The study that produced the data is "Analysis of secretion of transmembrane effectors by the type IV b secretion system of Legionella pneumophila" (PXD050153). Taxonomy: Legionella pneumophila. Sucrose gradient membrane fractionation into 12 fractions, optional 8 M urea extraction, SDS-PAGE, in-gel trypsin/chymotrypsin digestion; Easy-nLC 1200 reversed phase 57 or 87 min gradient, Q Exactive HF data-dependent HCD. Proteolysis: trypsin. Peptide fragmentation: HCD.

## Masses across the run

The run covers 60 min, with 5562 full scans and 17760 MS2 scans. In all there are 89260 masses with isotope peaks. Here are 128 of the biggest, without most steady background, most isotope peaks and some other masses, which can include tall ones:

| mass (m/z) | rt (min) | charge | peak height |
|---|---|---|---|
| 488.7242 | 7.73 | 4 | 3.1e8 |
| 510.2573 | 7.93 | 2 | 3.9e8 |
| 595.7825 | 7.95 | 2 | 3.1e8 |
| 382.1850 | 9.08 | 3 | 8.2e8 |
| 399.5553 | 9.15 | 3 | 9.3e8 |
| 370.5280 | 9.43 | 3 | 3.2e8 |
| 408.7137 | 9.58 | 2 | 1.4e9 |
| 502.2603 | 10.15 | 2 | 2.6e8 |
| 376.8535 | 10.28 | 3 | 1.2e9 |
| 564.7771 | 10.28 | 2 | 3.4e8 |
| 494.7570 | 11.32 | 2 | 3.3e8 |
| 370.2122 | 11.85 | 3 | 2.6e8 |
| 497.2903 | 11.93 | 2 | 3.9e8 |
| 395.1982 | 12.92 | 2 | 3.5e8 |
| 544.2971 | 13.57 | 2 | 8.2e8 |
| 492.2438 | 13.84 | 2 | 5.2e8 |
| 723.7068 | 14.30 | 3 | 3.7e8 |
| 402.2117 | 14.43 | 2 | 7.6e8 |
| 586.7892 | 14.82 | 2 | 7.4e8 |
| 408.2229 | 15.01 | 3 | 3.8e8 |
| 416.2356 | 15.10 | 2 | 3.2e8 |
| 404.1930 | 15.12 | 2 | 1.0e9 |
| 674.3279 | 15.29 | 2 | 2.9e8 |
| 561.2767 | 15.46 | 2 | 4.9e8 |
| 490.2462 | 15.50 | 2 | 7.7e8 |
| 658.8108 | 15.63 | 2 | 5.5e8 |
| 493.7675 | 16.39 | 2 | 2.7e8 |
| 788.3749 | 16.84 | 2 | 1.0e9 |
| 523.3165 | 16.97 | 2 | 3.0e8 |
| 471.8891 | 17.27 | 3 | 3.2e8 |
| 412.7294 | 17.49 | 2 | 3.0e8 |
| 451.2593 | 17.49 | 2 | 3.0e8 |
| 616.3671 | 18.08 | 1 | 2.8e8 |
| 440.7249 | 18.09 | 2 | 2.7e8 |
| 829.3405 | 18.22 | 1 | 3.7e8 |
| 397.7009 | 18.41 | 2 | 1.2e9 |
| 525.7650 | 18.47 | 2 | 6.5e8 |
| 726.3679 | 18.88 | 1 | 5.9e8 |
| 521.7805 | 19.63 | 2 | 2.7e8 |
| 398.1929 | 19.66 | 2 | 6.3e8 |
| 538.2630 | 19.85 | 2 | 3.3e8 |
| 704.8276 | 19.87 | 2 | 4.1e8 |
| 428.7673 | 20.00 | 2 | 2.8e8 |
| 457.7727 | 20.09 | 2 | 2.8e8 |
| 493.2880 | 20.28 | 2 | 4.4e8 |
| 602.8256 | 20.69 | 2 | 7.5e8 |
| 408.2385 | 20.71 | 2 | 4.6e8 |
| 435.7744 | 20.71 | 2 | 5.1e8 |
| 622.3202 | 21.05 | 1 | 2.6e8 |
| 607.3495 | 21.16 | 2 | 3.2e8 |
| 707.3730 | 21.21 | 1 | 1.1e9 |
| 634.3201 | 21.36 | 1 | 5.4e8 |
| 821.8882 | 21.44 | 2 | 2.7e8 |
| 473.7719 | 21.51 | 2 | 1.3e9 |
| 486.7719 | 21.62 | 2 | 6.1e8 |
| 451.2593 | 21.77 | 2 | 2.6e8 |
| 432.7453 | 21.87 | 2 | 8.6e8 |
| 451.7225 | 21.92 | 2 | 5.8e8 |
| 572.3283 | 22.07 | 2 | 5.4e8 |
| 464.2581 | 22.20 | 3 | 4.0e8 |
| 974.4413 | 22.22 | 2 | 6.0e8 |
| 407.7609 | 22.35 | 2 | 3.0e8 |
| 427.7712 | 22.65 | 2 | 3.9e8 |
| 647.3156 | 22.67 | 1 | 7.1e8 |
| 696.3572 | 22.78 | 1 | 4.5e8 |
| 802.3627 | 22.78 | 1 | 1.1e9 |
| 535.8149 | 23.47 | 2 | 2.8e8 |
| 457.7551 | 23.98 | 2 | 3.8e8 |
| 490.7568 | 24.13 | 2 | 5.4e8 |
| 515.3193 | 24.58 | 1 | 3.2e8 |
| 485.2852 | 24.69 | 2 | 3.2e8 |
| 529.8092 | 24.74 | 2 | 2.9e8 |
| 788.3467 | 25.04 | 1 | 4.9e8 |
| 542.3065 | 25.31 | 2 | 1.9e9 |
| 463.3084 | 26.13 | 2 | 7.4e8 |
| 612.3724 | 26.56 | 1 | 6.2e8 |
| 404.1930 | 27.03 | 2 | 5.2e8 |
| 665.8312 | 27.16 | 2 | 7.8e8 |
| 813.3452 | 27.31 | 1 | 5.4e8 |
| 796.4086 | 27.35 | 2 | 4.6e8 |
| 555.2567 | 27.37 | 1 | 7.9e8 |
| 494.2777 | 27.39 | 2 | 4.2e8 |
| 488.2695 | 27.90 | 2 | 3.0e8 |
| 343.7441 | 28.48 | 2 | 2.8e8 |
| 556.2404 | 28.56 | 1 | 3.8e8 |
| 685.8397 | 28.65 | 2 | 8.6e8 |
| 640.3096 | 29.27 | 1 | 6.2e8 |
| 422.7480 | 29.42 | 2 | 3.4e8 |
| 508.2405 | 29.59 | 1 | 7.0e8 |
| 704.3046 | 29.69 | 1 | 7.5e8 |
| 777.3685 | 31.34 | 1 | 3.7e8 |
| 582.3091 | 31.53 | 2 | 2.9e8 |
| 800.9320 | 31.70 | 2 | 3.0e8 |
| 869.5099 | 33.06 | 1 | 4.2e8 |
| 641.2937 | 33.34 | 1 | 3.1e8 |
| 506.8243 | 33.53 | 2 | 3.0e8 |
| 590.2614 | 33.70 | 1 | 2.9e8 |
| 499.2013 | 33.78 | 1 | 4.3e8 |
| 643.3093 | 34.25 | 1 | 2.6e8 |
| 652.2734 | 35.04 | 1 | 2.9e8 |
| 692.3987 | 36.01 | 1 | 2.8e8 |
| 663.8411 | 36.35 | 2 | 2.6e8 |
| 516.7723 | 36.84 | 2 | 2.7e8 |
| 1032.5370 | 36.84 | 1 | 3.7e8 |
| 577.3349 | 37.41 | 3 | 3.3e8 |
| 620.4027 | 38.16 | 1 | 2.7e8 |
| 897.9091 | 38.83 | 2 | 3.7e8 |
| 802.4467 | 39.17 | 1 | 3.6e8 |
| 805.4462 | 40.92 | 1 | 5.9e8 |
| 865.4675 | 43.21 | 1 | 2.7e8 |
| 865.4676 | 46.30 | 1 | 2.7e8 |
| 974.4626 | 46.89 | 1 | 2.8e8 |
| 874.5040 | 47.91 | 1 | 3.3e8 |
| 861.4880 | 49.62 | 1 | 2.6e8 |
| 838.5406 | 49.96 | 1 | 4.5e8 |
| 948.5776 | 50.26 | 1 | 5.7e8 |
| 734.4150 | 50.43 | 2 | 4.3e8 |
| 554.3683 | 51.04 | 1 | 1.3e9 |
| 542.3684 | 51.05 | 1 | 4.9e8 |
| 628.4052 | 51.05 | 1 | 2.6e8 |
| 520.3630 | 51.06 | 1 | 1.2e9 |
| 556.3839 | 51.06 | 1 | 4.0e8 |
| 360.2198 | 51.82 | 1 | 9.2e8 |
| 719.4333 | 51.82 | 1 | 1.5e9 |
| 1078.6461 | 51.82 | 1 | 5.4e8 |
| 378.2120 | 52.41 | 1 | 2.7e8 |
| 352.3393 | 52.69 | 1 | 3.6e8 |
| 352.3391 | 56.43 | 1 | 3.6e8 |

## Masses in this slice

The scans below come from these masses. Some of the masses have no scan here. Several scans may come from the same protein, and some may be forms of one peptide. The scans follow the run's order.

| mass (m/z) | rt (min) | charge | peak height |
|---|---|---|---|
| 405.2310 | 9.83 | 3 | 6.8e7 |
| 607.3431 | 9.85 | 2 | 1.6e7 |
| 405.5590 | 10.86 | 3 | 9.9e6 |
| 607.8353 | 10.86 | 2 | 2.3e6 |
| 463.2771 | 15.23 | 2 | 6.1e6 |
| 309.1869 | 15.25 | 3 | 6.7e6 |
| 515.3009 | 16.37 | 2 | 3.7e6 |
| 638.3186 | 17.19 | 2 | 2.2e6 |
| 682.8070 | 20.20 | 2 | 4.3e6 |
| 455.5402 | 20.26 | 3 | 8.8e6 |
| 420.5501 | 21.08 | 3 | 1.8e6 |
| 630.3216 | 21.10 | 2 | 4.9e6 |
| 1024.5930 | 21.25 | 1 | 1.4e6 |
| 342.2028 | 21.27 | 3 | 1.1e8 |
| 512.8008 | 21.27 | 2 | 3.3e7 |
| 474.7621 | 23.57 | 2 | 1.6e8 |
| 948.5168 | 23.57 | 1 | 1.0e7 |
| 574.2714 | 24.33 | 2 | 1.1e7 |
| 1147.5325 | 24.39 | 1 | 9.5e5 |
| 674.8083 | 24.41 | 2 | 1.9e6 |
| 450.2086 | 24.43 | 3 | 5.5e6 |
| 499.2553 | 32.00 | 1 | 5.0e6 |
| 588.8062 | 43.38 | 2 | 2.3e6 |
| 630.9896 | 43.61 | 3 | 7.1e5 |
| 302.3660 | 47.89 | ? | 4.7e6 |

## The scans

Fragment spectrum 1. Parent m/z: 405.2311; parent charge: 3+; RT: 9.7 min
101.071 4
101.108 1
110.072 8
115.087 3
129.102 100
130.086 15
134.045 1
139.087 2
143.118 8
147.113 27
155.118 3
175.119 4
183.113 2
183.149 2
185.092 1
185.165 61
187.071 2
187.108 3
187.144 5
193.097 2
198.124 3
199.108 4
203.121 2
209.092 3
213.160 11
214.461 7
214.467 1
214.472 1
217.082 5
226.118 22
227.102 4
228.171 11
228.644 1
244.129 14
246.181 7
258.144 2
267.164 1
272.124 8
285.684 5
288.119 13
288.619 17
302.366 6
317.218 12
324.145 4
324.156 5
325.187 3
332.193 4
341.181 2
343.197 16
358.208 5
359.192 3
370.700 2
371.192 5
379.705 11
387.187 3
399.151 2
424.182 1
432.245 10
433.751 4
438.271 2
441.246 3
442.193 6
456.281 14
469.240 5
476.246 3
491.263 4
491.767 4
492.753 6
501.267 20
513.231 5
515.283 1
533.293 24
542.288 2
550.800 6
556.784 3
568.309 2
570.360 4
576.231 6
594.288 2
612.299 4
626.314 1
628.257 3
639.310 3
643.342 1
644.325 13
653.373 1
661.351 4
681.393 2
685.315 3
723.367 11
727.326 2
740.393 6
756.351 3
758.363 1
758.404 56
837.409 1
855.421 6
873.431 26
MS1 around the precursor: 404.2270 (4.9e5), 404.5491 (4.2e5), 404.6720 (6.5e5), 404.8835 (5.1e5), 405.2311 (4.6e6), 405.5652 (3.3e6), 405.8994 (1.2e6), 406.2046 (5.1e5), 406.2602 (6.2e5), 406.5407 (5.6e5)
Peak annotations: y1 = 147.113, y2 = 246.181, y3 = 317.218, y4 = 432.245, y5 = 533.293, y6 = 661.351, y7 = 758.404, y7^2 = 379.705, y8 = 873.431, y9^2 = 501.267, y10^2 = 550.800, b2 = 213.160, b4 = 456.281, b4^2 = 228.644, b6 = 681.393, y1-H2O = 129.102, y1-NH3 = 130.086, y2-H2O = 228.171, y5-H2O = 515.283, y5-H2O^2 = 258.144, y6-H2O = 643.342, y6-NH3 = 644.325, y7-H2O = 740.393, y7-H2O^2 = 370.700, y7-NH3^2 = 371.192, y8-H2O = 855.421, y9-NH3^2 = 492.753, y10-NH3^2 = 542.288, b4-H2O = 438.271, b6-H2O^2 = 332.193, b9-NH3^2 = 476.246, a2 = 185.165, DA internal = 187.071, PQ-CO internal = 198.124, TD internal = 217.082, PQ internal = 226.118, KD internal = 244.129, TDA internal = 288.119, KDP internal = 341.181, VKD internal = 343.197, TDAV internal = 387.187, DPQT internal = 442.193, KDPQ internal = 469.240, PQTDA internal = 513.231, PQTDAV internal = 612.299, imm Q = 101.071, imm K = 101.108
Candidate: LVKDPQTDAVK
Confidence: 0.99
Protein: Protein HflC (hflC, A0A2S6FBK2)

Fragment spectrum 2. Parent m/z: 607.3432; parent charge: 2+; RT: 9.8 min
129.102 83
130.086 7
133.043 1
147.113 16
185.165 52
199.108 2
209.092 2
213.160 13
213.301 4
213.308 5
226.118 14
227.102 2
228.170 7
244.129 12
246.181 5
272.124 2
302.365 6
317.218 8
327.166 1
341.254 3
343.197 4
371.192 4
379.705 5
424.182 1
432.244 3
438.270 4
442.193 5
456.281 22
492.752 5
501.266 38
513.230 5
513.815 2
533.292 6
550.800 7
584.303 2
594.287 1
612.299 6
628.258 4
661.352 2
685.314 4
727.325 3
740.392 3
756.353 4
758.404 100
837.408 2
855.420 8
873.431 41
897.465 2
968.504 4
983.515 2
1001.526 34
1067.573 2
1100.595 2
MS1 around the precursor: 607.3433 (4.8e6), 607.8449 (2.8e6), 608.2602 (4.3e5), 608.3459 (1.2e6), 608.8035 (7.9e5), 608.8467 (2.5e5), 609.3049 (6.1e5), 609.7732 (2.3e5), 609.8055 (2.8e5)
The same neutral mass as scan 1, at another charge and at about the same time. The peaks in common include scan 1's y4, y5, y6, y7, y7^2, y8, y9^2 and y10^2.
Peak annotations: y1 = 147.113, y2 = 246.181, y3 = 317.218, y4 = 432.244, y5 = 533.292, y6 = 661.352, y7 = 758.404, y7^2 = 379.705, y8 = 873.431, y9 = 1001.526, y9^2 = 501.266, y10 = 1100.595, y10^2 = 550.800, b2 = 213.160, b3 = 341.254, b4 = 456.281, b8 = 897.465, b9 = 968.504, b10 = 1067.573, y1-H2O = 129.102, y1-NH3 = 130.086, y2-H2O = 228.170, y7-H2O = 740.392, y7-NH3^2 = 371.192, y8-H2O = 855.420, y9-H2O = 983.515, y9-NH3^2 = 492.752, b4-H2O = 438.270, a2 = 185.165, PQ internal = 226.118, KD internal = 244.129, PQT internal = 327.166, VKD internal = 343.197, DPQT internal = 442.193, PQTDA internal = 513.230, PQTDAV internal = 612.299
Candidate: LVKDPQTDAVK
Confidence: 0.99
Protein: Protein HflC (hflC, A0A2S6FBK2)

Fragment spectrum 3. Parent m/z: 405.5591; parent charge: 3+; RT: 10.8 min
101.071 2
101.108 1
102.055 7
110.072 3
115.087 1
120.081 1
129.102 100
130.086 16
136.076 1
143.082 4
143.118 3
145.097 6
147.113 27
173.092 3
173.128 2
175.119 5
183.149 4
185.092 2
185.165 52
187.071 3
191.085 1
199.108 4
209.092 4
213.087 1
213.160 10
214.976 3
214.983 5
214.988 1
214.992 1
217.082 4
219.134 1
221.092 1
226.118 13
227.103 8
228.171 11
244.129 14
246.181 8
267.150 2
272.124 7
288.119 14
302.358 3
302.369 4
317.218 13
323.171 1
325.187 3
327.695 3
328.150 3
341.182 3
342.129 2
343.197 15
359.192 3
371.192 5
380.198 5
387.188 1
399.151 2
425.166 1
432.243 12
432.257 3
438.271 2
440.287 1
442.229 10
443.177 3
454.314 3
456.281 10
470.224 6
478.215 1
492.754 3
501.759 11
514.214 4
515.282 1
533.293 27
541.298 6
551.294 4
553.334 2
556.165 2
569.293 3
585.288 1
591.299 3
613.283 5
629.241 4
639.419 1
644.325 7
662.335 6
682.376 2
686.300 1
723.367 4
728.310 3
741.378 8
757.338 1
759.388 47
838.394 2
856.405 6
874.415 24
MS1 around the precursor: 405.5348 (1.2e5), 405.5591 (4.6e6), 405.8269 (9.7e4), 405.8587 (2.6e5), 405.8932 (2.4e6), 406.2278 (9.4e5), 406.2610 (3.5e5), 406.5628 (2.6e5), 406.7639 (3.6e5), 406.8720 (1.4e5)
Relative to scan 2, this peptide measures about 0.98 Da heavier. Recurring here: that scan's b2, b4, y1, y2, y3, y4 and y5. Moved by the same mass, divided by the ion's charge: that scan's y6 to 662.335, y7 to 759.388, y7^2 to 380.198, y8 to 874.415, y9^2 to 501.759.
Peak annotations: y1 = 147.113, y2 = 246.181, y3 = 317.218, y4 = 432.243, y5 = 533.293, y5^2 = 267.150, y6 = 662.335, y7 = 759.388, y7^2 = 380.198, y8 = 874.415, y9^2 = 501.759, y10^2 = 551.294, b2 = 213.160, b4 = 456.281, b5 = 553.334, b6 = 682.376, y1-H2O = 129.102, y1-NH3 = 130.086, y2-H2O = 228.171, y5-H2O = 515.282, y6-H2O = 644.325, y7-H2O = 741.378, y7-H2O^2 = 371.192, y8-H2O = 856.405, y9-H2O^2 = 492.754, b4-H2O = 438.271, a2 = 185.165, DP-CO internal = 185.092, DA internal = 187.071, PQ(deam)-CO internal = 199.108, DP internal = 213.087, TD internal = 217.082, PQ(deam) internal = 227.103, KD internal = 244.129, TDA internal = 288.119, PQ(deam)T internal = 328.150, KDP internal = 341.182, DPQ(deam) internal = 342.129, VKD internal = 343.197, TDAV internal = 387.188, DPQ(deam)T internal = 443.177, KDPQ(deam) internal = 470.224, PQ(deam)TDA internal = 514.214, PQ(deam)TDAV internal = 613.283, imm K = 101.108
Candidate: LVKDPQ(deam)TDAVK
Confidence: 0.99
Protein: Protein HflC (hflC, A0A2S6FBK2)

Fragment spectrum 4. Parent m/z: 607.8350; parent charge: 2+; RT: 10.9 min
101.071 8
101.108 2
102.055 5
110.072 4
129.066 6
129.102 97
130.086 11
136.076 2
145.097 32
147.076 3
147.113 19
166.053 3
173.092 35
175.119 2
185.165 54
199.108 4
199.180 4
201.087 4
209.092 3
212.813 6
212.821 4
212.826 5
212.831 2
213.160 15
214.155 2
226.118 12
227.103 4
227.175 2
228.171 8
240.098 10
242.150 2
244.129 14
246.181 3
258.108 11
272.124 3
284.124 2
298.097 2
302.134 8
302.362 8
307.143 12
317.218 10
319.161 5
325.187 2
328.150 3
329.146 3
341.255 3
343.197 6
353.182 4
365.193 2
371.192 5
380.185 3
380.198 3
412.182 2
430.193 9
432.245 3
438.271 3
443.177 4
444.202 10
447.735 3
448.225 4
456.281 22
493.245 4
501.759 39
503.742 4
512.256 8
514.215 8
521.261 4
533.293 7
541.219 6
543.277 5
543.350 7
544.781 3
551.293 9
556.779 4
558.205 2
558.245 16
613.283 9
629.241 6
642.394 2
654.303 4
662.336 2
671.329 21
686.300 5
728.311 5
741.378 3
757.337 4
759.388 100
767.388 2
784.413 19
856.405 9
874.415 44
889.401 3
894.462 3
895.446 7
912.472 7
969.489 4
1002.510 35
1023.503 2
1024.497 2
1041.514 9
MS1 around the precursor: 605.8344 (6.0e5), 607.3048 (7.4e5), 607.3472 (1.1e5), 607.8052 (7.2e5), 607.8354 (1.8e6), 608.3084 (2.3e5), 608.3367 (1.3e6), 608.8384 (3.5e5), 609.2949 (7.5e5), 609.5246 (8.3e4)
Same neutral mass as scan 3, at another charge and at about the same time. Recurring here: that scan's y4, y5, y6, y7, y7^2, y8, y9^2 and y10^2.
Peak annotations: y1 = 147.113, y2 = 246.181, y3 = 317.218, y4 = 432.245, y5 = 533.293, y6 = 662.336, y7 = 759.388, y7^2 = 380.198, y8 = 874.415, y9 = 1002.510, y9^2 = 501.759, y10^2 = 551.293, b2 = 213.160, b3 = 341.255, b4 = 456.281, b9 = 969.489, y1-H2O = 129.102, y1-NH3 = 130.086, y2-H2O = 228.171, y7-H2O = 741.378, y7-H2O^2 = 371.192, y8-H2O = 856.405, y9-NH3^2 = 493.245, b4-H2O = 438.271, a2 = 185.165, PQ(deam)-CO internal = 199.108, PQ(deam) internal = 227.103, KD internal = 244.129, PQ(deam)T internal = 328.150, VKD internal = 343.197, DPQ(deam)T internal = 443.177, PQ(deam)TDA internal = 514.215, PQ(deam)TDAV internal = 613.283, imm K = 101.108
Candidate: LVKDPQ(deam)TDAVK
Confidence: 0.99
Protein: Protein HflC (hflC, A0A2S6FBK2)

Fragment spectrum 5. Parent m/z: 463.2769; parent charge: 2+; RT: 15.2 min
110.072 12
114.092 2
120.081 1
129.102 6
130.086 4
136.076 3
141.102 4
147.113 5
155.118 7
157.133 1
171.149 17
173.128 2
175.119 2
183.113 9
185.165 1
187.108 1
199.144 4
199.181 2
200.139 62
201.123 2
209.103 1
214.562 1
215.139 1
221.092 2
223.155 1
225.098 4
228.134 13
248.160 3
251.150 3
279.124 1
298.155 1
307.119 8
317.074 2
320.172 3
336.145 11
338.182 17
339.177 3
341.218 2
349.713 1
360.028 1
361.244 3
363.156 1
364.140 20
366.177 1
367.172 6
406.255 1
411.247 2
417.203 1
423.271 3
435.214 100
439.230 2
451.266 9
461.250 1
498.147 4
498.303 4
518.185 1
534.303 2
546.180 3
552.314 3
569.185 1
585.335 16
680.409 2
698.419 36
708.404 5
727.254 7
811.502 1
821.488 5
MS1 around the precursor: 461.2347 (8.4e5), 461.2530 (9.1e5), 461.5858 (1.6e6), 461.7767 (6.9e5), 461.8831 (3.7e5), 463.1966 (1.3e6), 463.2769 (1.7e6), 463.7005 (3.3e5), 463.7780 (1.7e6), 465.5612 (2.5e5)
Peak annotations: y1 = 147.113, y2 = 248.160, y3 = 361.244, y4 = 498.303, y5 = 585.335, y6 = 698.419, y6^2 = 349.713, y7 = 811.502, y7^2 = 406.255, b2 = 228.134, b3 = 341.218, y1-H2O = 129.102, y1-NH3 = 130.086, y6-H2O = 680.409, a2 = 200.139, ISH-H2O internal = 320.172, ISH internal = 338.182, SHIT internal = 439.230, IISH internal = 451.266, imm H = 110.072
Candidate: NIISHITK
Confidence: 0.99
Protein: AI-2E family transporter (JBJ86_09665, A0A2S8C9H3)

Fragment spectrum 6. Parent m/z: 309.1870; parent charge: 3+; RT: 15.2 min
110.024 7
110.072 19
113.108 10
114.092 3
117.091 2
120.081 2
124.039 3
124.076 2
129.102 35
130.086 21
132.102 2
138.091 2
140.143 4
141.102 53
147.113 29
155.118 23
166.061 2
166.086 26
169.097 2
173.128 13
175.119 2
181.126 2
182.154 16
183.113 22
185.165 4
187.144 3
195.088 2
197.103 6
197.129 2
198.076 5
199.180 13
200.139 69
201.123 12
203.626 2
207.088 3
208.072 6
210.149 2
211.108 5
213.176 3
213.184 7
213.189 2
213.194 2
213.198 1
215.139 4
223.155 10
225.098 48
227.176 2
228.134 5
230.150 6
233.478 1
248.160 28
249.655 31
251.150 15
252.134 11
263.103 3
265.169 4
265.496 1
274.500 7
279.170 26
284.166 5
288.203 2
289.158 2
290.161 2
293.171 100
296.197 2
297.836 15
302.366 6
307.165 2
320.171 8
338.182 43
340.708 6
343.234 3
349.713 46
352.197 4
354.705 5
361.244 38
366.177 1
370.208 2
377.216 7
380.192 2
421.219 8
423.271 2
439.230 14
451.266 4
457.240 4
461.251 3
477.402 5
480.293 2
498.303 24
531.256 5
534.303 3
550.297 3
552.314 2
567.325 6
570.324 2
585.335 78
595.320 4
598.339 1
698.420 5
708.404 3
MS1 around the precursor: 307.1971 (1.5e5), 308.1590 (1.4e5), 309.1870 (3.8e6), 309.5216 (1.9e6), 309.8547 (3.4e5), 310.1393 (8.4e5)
Same neutral mass as scan 5, in a different charge state and at about the same time. The peaks in common include scan 5's b2, y1, y2, y3, y4, y5, y6 and y6^2.
Peak annotations: y1 = 147.113, y2 = 248.160, y3 = 361.244, y3^2 = 181.126, y4 = 498.303, y4^2 = 249.655, y5 = 585.335, y5^2 = 293.171, y6 = 698.420, y6^2 = 349.713, y6^3 = 233.478, b2 = 228.134, y1-H2O = 129.102, y1-NH3 = 130.086, y2-H2O = 230.150, y3-H2O = 343.234, y4-H2O = 480.293, y5-H2O = 567.325, y5-H2O^2 = 284.166, y6-H2O^2 = 340.708, b2-NH3 = 211.108, a2 = 200.139, IS-CO internal = 173.128, IS-H2O internal = 183.113, IT-CO internal = 187.144, SH-CO internal = 197.103, IT-H2O internal = 197.129, II-CO internal = 199.180, IS internal = 201.123, SH-H2O internal = 207.088, IT internal = 215.139, HI-CO internal = 223.155, SH internal = 225.098, II internal = 227.176, HI internal = 251.150, ISH-H2O internal = 320.171, ISH internal = 338.182, HIT internal = 352.197, SHIT internal = 439.230, IISH internal = 451.266, imm H = 110.072
Candidate: NIISHITK
Confidence: 0.99
Protein: AI-2E family transporter (JBJ86_09665, A0A2S8C9H3)

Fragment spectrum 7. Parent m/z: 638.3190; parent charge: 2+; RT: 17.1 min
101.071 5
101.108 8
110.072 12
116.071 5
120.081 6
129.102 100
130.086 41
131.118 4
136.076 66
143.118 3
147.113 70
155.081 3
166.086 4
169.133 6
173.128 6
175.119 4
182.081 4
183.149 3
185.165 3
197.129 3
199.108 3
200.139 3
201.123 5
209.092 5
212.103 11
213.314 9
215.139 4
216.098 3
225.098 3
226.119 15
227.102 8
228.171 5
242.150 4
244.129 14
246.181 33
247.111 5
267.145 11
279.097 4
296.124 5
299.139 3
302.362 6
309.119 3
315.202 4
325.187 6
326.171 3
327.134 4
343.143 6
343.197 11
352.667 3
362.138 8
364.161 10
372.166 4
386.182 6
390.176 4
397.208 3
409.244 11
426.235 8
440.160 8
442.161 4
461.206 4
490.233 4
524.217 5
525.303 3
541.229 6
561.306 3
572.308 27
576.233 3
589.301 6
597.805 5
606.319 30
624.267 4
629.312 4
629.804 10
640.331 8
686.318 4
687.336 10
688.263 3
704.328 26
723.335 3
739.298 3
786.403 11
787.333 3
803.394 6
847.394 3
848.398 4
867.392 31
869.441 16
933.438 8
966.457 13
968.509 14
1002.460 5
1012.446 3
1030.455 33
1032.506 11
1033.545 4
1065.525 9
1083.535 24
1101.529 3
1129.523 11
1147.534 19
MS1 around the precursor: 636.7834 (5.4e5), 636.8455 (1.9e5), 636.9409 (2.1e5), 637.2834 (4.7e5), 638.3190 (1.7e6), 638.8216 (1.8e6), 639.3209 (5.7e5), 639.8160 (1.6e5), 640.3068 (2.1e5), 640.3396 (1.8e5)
Peak annotations: y1 = 147.113, y2 = 246.181, y3 = 409.244, y4 = 572.308, y5 = 687.336, y6 = 786.403, y7 = 933.438, y8 = 1032.506, y9 = 1147.534, b2 = 244.129, b3 = 343.197, b4 = 490.233, b5 = 589.301, b6 = 704.328, b6^2 = 352.667, b7 = 867.392, b8 = 1030.455, b9 = 1129.523, y1-H2O = 129.102, y1-NH3 = 130.086, y2-H2O = 228.171, y7-CH4SO = 869.441, y8-CH4SO = 968.509, y9-CH4SO = 1083.535, b2-H2O = 226.119, b2-NH3 = 227.102, b3-H2O = 325.187, b3-NH3 = 326.171, b4-CH4SO = 426.235, b5-CH4SO = 525.303, b6-CH4SO = 640.331, b6-H2O = 686.318, b7-CH4SO = 803.394, b8-CH4SO = 966.457, b8-H2O = 1012.446, b9-CH4SO = 1065.525, a1 = 101.108, a3 = 315.202, a5 = 561.306, a8 = 1002.460, a9 = 1101.529, prec-CH4SO^2 = 606.319, prec-H2O^2 = 629.312, prec-NH3^2 = 629.804, VM(ox) internal = 247.111, DY internal = 279.097, YY-CO internal = 299.139, YY internal = 327.134, DVM(ox) internal = 362.138, DYY internal = 442.161, DVM(ox)V internal = 461.206, VDYY internal = 541.229, imm Y = 136.076
Candidate: KDVM(ox)VDYYVK
Confidence: 0.99
Protein: Protein HflC (hflC, A0A2S6FBK2)

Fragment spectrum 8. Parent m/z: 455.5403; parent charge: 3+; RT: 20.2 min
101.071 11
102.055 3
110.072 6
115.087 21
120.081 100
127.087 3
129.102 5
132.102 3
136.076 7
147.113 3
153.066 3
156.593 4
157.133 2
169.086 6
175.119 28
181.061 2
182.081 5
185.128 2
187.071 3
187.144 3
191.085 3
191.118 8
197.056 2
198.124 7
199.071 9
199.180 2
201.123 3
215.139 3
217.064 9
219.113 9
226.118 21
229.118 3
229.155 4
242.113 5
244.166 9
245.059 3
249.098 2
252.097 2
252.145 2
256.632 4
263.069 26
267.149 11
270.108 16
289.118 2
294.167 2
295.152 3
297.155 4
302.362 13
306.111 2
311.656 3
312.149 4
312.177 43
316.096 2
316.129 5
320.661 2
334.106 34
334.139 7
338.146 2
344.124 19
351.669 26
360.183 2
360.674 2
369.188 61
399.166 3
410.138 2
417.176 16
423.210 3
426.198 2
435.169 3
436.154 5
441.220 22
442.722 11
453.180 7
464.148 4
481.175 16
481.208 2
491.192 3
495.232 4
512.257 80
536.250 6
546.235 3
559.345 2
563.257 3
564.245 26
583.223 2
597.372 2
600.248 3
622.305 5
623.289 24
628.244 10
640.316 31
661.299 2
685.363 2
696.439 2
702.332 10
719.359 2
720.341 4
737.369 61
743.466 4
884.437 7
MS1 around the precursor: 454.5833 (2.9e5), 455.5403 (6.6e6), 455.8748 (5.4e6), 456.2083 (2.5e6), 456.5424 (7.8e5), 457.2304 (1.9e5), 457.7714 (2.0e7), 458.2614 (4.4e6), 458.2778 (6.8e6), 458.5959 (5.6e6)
Peak annotations: y1 = 175.119, y2 = 312.177, y2^2 = 156.593, y3 = 441.220, y4 = 512.257, y4^2 = 256.632, y5 = 640.316, y5^2 = 320.661, y6 = 737.369, y6^2 = 369.188, y7 = 884.437, y7^2 = 442.722, b2 = 263.069, b3 = 334.106, b4 = 481.175, b5 = 628.244, y2-H2O = 294.167, y2-NH3 = 295.152, y3-H2O = 423.210, y4-NH3 = 495.232, y5-H2O = 622.305, y5-NH3 = 623.289, y5-H2O^2 = 311.656, y5-NH3^2 = 312.149, y6-H2O = 719.359, y6-NH3 = 720.341, y6-H2O^2 = 360.183, y6-NH3^2 = 360.674, b2-CH4SO = 199.071, b2-H2O = 245.059, b3-CH4SO = 270.108, b3-H2O = 316.096, b4-CH4SO = 417.176, b5-CH4SO = 564.245, b6-CH4SO = 661.299, a3 = 306.111, a4 = 453.180, a5 = 600.248, DA internal = 187.071, AF-CO internal = 191.118, PQ-CO internal = 198.124, AF internal = 219.113, PQ internal = 226.118, PQA internal = 297.155, DAF internal = 334.139, AEH internal = 338.146, PQAE internal = 426.198, DAFF internal = 481.208, PQAEH internal = 563.257, imm Q = 101.071, imm E = 102.055, imm H = 110.072, imm F = 120.081
Candidate: M(ox)DAFFPQAEHR
Confidence: 0.99
Protein: AI-2E family transporter (JBJ86_09665, A0A2S8C9H3)

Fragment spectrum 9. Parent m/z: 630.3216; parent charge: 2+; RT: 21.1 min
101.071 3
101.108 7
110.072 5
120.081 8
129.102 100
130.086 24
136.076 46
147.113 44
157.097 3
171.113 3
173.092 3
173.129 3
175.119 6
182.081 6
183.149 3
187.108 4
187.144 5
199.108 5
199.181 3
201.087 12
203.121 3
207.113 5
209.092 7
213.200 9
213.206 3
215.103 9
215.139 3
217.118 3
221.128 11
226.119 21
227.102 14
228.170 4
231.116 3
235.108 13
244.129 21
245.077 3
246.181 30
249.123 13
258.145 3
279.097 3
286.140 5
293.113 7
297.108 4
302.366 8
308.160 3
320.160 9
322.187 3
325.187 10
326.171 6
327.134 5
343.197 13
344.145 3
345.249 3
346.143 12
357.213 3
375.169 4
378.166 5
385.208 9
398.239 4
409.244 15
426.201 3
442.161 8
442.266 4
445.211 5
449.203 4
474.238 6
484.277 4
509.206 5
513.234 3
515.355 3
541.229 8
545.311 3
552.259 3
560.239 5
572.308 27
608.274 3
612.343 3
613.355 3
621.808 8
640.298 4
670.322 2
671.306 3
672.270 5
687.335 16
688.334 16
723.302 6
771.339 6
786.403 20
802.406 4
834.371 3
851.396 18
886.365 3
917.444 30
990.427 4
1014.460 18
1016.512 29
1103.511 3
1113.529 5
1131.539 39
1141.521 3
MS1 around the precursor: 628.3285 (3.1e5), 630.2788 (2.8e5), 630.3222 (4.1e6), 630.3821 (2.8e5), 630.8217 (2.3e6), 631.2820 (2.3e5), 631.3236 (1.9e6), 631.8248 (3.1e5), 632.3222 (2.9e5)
Relative to scan 7, the neutral mass is about 15.99 Da lighter. Recurring here: scan 7's b2, b3, y1, y2, y3, y4, y5 and y6. Shifted by that mass: scan 7's b4 to 474.238, b6 to 688.334, b7 to 851.396, b8 to 1014.460, b9 to 1113.529.
Peak annotations: y1 = 147.113, y2 = 246.181, y3 = 409.244, y4 = 572.308, y5 = 687.335, y6 = 786.403, y7 = 917.444, y8 = 1016.512, y9 = 1131.539, b2 = 244.129, b3 = 343.197, b4 = 474.238, b6 = 688.334, b7 = 851.396, b7^2 = 426.201, b8 = 1014.460, b9 = 1113.529, y1-H2O = 129.102, y1-NH3 = 130.086, y2-H2O = 228.170, b2-H2O = 226.119, b2-NH3 = 227.102, b3-H2O = 325.187, b3-NH3 = 326.171, b6-H2O = 670.322, b6-NH3 = 671.306, b7-NH3 = 834.371, a1 = 101.108, prec-NH3^2 = 621.808, DV-CO internal = 187.108, VM-CO internal = 203.121, DV internal = 215.103, VM internal = 231.116, DY internal = 279.097, YY internal = 327.134, DVM internal = 346.143, VDY internal = 378.166, DYY internal = 442.161, DVMV internal = 445.211, MVDY internal = 509.206, VDYY internal = 541.229, imm Y = 136.076
Candidate: KDVMVDYYVK
Confidence: 0.99
Protein: Protein HflC (hflC, A0A2S6FBK2)

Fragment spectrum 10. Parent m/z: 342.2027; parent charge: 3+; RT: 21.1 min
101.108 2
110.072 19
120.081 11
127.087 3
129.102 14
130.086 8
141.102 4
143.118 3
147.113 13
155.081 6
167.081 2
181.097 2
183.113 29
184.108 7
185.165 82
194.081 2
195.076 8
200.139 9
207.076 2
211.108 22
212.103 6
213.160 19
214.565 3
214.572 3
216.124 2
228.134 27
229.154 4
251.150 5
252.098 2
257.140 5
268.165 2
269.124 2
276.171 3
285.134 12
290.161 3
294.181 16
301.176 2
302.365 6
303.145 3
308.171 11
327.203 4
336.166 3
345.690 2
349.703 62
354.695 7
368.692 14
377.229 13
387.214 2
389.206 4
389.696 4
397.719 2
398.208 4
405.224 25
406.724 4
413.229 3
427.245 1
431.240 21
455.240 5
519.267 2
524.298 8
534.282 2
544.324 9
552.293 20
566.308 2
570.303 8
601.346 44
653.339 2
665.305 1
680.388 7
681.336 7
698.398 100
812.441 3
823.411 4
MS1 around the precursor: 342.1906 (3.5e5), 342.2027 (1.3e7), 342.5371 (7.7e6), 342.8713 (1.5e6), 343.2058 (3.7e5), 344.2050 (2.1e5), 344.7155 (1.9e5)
Peak annotations: y1 = 147.113, y2 = 294.181, y3 = 431.240, y3^2 = 216.124, y4 = 544.324, y5 = 601.346, y5^2 = 301.176, y6 = 698.398, y6^2 = 349.703, y7 = 812.441, y7^2 = 406.724, b2 = 213.160, b3 = 327.203, y1-H2O = 129.102, y1-NH3 = 130.086, y2-H2O = 276.171, y3-H2O = 413.229, y7-NH3^2 = 398.208, a2 = 185.165, PG-CO internal = 127.087, PG internal = 155.081, NP-CO internal = 184.108, LN-CO internal = 200.139, NP internal = 212.103, LN internal = 228.134, LH internal = 251.150, HF-CO internal = 257.140, PGL internal = 268.165, NPG internal = 269.124, HF internal = 285.134, GLH internal = 308.171, PGLH internal = 405.224, GLHF internal = 455.240, PGLHF internal = 552.293, imm K = 101.108, imm H = 110.072, imm F = 120.081
Candidate: VLNPGLHFK
Confidence: 0.99
Protein: Protein HflC (hflC, A0A2S6FBK2)

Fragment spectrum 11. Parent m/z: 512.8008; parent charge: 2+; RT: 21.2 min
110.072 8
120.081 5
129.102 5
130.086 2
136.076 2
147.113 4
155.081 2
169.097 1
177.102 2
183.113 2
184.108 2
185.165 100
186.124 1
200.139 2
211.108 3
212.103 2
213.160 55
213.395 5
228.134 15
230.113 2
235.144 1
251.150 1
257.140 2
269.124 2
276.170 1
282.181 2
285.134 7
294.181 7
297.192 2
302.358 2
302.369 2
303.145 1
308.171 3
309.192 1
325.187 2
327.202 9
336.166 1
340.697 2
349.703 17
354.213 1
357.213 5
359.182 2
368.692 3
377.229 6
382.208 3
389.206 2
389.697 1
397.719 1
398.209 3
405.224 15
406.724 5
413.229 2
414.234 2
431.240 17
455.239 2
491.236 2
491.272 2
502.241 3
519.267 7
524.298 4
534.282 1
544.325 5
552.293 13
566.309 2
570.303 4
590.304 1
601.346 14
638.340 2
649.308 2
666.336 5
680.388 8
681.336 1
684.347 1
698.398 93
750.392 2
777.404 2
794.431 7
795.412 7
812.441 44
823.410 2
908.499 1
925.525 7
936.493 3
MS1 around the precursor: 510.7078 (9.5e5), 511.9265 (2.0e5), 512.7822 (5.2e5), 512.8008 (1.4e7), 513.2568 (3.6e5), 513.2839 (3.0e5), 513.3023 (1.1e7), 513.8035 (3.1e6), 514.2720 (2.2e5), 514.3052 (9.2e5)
The same neutral mass as scan 10, in a different charge state and at about the same time. Recurring here: that scan's y2, y3, y4, y5, y6, y6^2, y7 and y7^2.
Peak annotations: y1 = 147.113, y2 = 294.181, y3 = 431.240, y4 = 544.325, y5 = 601.346, y6 = 698.398, y6^2 = 349.703, y7 = 812.441, y7^2 = 406.724, y8 = 925.525, b2 = 213.160, b3 = 327.202, y1-H2O = 129.102, y1-NH3 = 130.086, y2-H2O = 276.170, y3-H2O = 413.229, y7-NH3 = 795.412, y7-NH3^2 = 398.209, y8-NH3 = 908.499, b3-H2O = 309.192, a2 = 185.165, PG internal = 155.081, NP-CO internal = 184.108, LN-CO internal = 200.139, NP internal = 212.103, LN internal = 228.134, LH internal = 251.150, HF-CO internal = 257.140, NPG internal = 269.124, HF internal = 285.134, GLH internal = 308.171, LNP internal = 325.187, LNPG internal = 382.208, PGLH internal = 405.224, GLHF internal = 455.239, PGLHF internal = 552.293, imm H = 110.072, imm F = 120.081
Candidate: VLNPGLHFK
Confidence: 0.99
Protein: Protein HflC (hflC, A0A2S6FBK2)

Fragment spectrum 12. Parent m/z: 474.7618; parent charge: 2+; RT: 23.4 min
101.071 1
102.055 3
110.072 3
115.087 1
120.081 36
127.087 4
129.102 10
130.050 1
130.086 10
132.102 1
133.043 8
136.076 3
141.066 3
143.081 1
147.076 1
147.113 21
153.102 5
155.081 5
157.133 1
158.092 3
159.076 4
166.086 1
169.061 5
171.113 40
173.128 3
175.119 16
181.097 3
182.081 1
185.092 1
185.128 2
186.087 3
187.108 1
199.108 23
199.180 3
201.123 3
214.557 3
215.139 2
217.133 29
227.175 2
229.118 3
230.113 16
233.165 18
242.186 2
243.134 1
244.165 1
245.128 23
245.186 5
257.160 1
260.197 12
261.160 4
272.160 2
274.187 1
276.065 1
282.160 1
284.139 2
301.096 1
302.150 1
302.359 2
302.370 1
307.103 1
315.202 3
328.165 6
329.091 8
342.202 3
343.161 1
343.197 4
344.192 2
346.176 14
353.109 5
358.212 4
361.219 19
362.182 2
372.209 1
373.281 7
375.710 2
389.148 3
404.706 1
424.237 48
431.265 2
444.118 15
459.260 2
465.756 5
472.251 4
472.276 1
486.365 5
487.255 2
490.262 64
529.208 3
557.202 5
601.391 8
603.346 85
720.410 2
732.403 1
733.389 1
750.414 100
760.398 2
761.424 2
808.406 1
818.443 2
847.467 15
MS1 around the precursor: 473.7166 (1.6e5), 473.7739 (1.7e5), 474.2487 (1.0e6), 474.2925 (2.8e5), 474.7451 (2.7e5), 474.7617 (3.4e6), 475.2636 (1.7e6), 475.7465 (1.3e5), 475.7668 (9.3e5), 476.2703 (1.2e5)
Peak annotations: y1 = 175.119, y2 = 274.187, y3 = 361.219, y4 = 490.262, y5 = 603.346, y6 = 750.414, y6^2 = 375.710, y7 = 847.467, y7^2 = 424.237, b2 = 199.108, b3 = 346.176, b4 = 459.260, y1-NH3 = 158.092, y2-NH3 = 257.160, y3-NH3 = 344.192, y4-H2O = 472.251, y6-H2O = 732.403, y6-NH3 = 733.389, b2-H2O = 181.097, b3-H2O = 328.165, a2 = 171.113, a4 = 431.265, prec-H2O^2 = 465.756, SV internal = 187.108, IE-CO internal = 215.139, PF-CO internal = 217.133, FI-CO internal = 233.165, IE internal = 243.134, PF internal = 245.128, FI internal = 261.160, PFI internal = 358.212, PFIE internal = 487.255, imm E = 102.055, imm F = 120.081
Candidate: TPFIESVR
Confidence: 0.99
Protein: Protein HflC (hflC, A0A2S6FBK2)

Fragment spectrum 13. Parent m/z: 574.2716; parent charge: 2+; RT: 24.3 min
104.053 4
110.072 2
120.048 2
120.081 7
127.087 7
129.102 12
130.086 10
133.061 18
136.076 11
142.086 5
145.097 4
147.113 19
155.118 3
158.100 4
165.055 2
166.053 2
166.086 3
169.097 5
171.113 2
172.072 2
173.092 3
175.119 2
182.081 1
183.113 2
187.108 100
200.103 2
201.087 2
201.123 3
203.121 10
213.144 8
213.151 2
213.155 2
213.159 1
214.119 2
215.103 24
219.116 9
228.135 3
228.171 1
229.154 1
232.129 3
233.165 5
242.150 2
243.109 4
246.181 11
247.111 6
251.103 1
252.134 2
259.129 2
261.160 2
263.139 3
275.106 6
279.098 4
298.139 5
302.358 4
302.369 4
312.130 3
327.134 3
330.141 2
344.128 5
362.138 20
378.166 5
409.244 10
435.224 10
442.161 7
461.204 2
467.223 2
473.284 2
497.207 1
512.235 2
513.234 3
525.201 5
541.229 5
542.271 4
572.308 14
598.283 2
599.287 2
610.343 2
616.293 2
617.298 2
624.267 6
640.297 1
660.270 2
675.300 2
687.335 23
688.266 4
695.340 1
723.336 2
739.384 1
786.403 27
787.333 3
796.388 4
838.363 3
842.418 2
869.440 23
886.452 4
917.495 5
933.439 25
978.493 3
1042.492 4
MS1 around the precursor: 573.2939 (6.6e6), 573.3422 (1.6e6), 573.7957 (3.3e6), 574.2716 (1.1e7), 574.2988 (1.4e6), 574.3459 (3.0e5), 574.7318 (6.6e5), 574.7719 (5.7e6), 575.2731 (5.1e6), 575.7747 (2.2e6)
Against scan 7, this peptide measures about 128.09 Da lighter. Shared peaks include scan 7's y1, y2, y3, y4, y5, y6 and y7. Moved by the same mass: scan 7's b3 to 215.103 (b2 here), b4 to 362.138 (b3 here), b5 to 461.204 (b4 here).
Peak annotations: y1 = 147.113, y2 = 246.181, y3 = 409.244, y4 = 572.308, y5 = 687.335, y6 = 786.403, y7 = 933.439, y7^2 = 467.223, b2 = 215.103, b3 = 362.138, b4 = 461.204, y1-H2O = 129.102, y1-NH3 = 130.086, y2-H2O = 228.171, y2-NH3 = 229.154, y7-CH4SO = 869.440, y7-CH4SO^2 = 435.224, b3-CH4SO = 298.139, b3-H2O = 344.128, b5-CH4SO = 512.235, b6-CH4SO = 675.300, b7-CH4SO = 838.363, a2 = 187.108, prec-CH4SO^2 = 542.271, VM(ox)-CO internal = 219.116, VM(ox) internal = 247.111, DY-CO internal = 251.103, YV internal = 263.139, DY internal = 279.098, YY internal = 327.134, VDY internal = 378.166, DYY internal = 442.161, M(ox)VDY internal = 525.201, VDYY internal = 541.229, imm M = 104.053, imm Y = 136.076
Candidate: DVM(ox)VDYYVK
Confidence: 0.99
Protein: Protein HflC (hflC, A0A2S6FBK2)

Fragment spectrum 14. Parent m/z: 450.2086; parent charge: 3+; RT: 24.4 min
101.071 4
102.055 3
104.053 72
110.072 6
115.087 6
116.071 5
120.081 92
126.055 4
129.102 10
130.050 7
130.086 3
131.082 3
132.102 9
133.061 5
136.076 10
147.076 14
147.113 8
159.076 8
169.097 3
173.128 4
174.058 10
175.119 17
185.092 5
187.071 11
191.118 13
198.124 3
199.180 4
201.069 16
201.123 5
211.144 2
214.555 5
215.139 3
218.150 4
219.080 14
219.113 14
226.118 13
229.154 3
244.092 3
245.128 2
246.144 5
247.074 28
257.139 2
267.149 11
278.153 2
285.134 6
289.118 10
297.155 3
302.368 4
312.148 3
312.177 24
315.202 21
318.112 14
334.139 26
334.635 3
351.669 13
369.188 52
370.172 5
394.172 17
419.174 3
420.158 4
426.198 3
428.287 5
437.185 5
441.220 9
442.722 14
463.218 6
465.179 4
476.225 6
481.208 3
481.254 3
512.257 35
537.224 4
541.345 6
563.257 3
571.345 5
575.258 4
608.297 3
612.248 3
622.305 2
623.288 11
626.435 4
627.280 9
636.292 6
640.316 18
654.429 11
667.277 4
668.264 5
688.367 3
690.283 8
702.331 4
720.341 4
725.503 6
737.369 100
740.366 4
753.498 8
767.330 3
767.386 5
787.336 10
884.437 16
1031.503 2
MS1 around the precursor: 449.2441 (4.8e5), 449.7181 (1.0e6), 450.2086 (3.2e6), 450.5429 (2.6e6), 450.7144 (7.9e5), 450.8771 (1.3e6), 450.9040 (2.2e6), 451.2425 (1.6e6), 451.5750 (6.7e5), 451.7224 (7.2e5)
Compared with scan 8, the neutral mass is about 16.00 Da lighter. The peaks in common include scan 8's y2, y3, y4, y5, y6, y6^2, y7 and y7^2. Moved by the same mass: scan 8's b2 to 247.074, b3 to 318.112, b4 to 465.179, b5 to 612.248.
Peak annotations: y1 = 175.119, y2 = 312.177, y3 = 441.220, y4 = 512.257, y5 = 640.316, y6 = 737.369, y6^2 = 369.188, y7 = 884.437, y7^2 = 442.722, y8 = 1031.503, b2 = 247.074, b3 = 318.112, b4 = 465.179, b5 = 612.248, y5-H2O = 622.305, y5-NH3 = 623.288, y5-NH3^2 = 312.148, y6-NH3 = 720.341, a2 = 219.080, a4 = 437.185, DA-CO internal = 159.076, DA internal = 187.071, AF-CO internal = 191.118, PQ-CO internal = 198.124, AF internal = 219.113, PQ internal = 226.118, FP internal = 245.128, PQA internal = 297.155, DAF internal = 334.139, PQAE internal = 426.198, DAFF internal = 481.208, PQAEH internal = 563.257, imm Q = 101.071, imm E = 102.055, imm M = 104.053, imm H = 110.072, imm F = 120.081
Candidate: MDAFFPQAEHR
Confidence: 0.99
Protein: AI-2E family transporter (JBJ86_09665, A0A2S8C9H3)

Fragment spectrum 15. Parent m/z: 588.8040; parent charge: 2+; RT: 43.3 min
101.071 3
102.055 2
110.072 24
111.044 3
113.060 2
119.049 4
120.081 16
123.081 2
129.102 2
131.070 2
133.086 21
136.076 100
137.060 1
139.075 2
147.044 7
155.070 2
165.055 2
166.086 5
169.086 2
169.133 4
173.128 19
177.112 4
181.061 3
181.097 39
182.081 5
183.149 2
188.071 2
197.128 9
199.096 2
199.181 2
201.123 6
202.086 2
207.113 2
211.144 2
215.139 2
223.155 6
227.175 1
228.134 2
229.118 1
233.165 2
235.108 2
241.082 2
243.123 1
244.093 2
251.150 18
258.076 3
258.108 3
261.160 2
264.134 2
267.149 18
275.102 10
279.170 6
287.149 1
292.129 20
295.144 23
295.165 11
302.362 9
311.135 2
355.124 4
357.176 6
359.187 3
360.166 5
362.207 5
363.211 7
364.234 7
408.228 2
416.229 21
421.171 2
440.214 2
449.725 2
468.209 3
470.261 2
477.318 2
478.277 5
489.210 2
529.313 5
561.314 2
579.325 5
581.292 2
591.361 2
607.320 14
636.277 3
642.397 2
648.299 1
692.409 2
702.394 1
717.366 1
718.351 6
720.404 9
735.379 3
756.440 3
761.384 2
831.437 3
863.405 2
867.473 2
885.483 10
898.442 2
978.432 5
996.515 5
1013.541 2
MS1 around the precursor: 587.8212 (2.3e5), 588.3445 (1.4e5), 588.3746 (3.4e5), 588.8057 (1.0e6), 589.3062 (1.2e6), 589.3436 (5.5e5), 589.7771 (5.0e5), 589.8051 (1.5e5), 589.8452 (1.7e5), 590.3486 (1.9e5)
Peak annotations: y1 = 166.086, y2 = 279.170, y3 = 416.229, y4 = 529.313, y5 = 642.397, y6 = 756.440, y7 = 885.483, y8 = 1013.541, b2 = 292.129, b3 = 421.171, b5 = 648.299, b6 = 761.384, b7 = 898.442, b7^2 = 449.725, y2-H2O = 261.160, y7-H2O = 867.473, y8-NH3 = 996.515, b2-NH3 = 275.102, a2 = 264.134, ENL internal = 357.176, LLH internal = 364.234, ENLL internal = 470.261, LLHI internal = 477.318, NLLH internal = 478.277, imm Q = 101.071, imm E = 102.055, imm H = 110.072, imm F = 120.081, imm Y = 136.076
Candidate: YQENLLHIF
Confidence: 0.99
Protein: AI-2E family transporter (JBJ86_09665, A0A2S8C9H3)

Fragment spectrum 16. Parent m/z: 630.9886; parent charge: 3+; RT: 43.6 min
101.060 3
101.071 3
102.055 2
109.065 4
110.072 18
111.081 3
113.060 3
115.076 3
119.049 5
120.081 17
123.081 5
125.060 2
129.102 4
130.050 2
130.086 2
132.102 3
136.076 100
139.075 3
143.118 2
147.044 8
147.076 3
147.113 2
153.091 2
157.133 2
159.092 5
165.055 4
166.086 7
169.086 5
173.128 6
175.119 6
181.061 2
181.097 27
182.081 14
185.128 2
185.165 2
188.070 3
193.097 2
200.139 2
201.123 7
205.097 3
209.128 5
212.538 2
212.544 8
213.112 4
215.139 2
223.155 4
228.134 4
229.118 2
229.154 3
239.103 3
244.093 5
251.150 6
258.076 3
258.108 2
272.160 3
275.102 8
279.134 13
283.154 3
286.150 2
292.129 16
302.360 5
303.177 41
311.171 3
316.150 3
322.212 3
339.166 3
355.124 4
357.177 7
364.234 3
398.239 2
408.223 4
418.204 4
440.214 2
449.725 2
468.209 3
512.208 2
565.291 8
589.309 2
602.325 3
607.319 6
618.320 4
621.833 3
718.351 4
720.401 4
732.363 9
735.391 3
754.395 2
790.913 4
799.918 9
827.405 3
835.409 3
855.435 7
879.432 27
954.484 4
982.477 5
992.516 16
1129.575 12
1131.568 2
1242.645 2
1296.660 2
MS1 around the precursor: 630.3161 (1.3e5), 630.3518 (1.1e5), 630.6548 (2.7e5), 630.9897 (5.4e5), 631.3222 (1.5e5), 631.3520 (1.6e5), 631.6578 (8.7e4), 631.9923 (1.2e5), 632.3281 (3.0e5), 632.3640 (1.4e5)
Peak annotations: y1 = 175.119, y2 = 303.177, y3 = 418.204, y5 = 618.320, y6 = 732.363, y7 = 879.432, y8 = 992.516, y9 = 1129.575, y9^2 = 565.291, y10^2 = 621.833, y12^2 = 735.391, y13^2 = 799.918, b2 = 292.129, b7^2 = 449.725, y2-NH3 = 286.150, y13-H2O^2 = 790.913, y14-NH3^2 = 855.435, b2-NH3 = 275.102, SL-CO internal = 173.128, NL-CO internal = 200.139, SL internal = 201.123, LH-CO internal = 223.155, NL internal = 228.134, LD internal = 229.118, EN internal = 244.093, LH internal = 251.150, QE internal = 258.108, SLD internal = 316.150, ENL-H2O internal = 339.166, ENL internal = 357.177, LLH internal = 364.234, imm Q = 101.071, imm E = 102.055, imm H = 110.072, imm F = 120.081, imm Y = 136.076
Candidate: YQENLLHIFNSLDQR isolated at M+1
Confidence: 0.99
Protein: AI-2E family transporter (JBJ86_09665, A0A2S8C9H3)

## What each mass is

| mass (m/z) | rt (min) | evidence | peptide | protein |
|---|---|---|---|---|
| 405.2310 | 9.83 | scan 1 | LVKDPQTDAVK | hflC |
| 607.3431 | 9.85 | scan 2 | LVKDPQTDAVK | hflC |
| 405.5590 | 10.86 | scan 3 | LVKDPQ(deam)TDAVK | hflC |
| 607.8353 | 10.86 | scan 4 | LVKDPQ(deam)TDAVK | hflC |
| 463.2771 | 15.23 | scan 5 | NIISHITK | AI-2E family transporter (A0A2S8C9H3) |
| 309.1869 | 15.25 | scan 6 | NIISHITK | AI-2E family transporter (A0A2S8C9H3) |
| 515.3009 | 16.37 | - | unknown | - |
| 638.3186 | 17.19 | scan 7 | KDVM(ox)VDYYVK | hflC |
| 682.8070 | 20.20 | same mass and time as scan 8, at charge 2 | M(ox)DAFFPQAEHR | AI-2E family transporter (A0A2S8C9H3) |
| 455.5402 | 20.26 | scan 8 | M(ox)DAFFPQAEHR | AI-2E family transporter (A0A2S8C9H3) |
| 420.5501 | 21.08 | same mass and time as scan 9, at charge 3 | KDVMVDYYVK | hflC |
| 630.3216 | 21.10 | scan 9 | KDVMVDYYVK | hflC |
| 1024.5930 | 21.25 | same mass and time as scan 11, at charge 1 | VLNPGLHFK | hflC |
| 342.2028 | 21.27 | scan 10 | VLNPGLHFK | hflC |
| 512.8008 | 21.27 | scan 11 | VLNPGLHFK | hflC |
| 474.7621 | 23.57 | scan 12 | TPFIESVR | hflC |
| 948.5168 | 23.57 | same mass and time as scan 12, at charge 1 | TPFIESVR | hflC |
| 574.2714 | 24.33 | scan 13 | DVM(ox)VDYYVK | hflC |
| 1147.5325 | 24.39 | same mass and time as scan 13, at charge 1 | DVM(ox)VDYYVK | hflC |
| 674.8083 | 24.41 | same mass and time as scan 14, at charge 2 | MDAFFPQAEHR | AI-2E family transporter (A0A2S8C9H3) |
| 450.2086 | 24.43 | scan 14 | MDAFFPQAEHR | AI-2E family transporter (A0A2S8C9H3) |
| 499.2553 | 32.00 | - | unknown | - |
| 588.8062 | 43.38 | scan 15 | YQENLLHIF | AI-2E family transporter (A0A2S8C9H3) |
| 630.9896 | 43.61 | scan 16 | YQENLLHIFNSLDQR isolated at M+1 | AI-2E family transporter (A0A2S8C9H3) |
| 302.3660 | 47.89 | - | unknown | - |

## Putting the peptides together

- Scans 1, 2, 3, 4, 7, 9, 10, 11, 12 and 13: 5 peptides of Protein HflC (hflC, A0A2S6FBK2). These scans cover residues 42-69 and 91-100 of its 306 residues.
- Scans 5, 6, 8, 14, 15 and 16: 4 peptides of AI-2E family transporter (JBJ86_09665, A0A2S8C9H3). These scans cover residues 122-136, 193-203 and 208-215 of its 378 residues.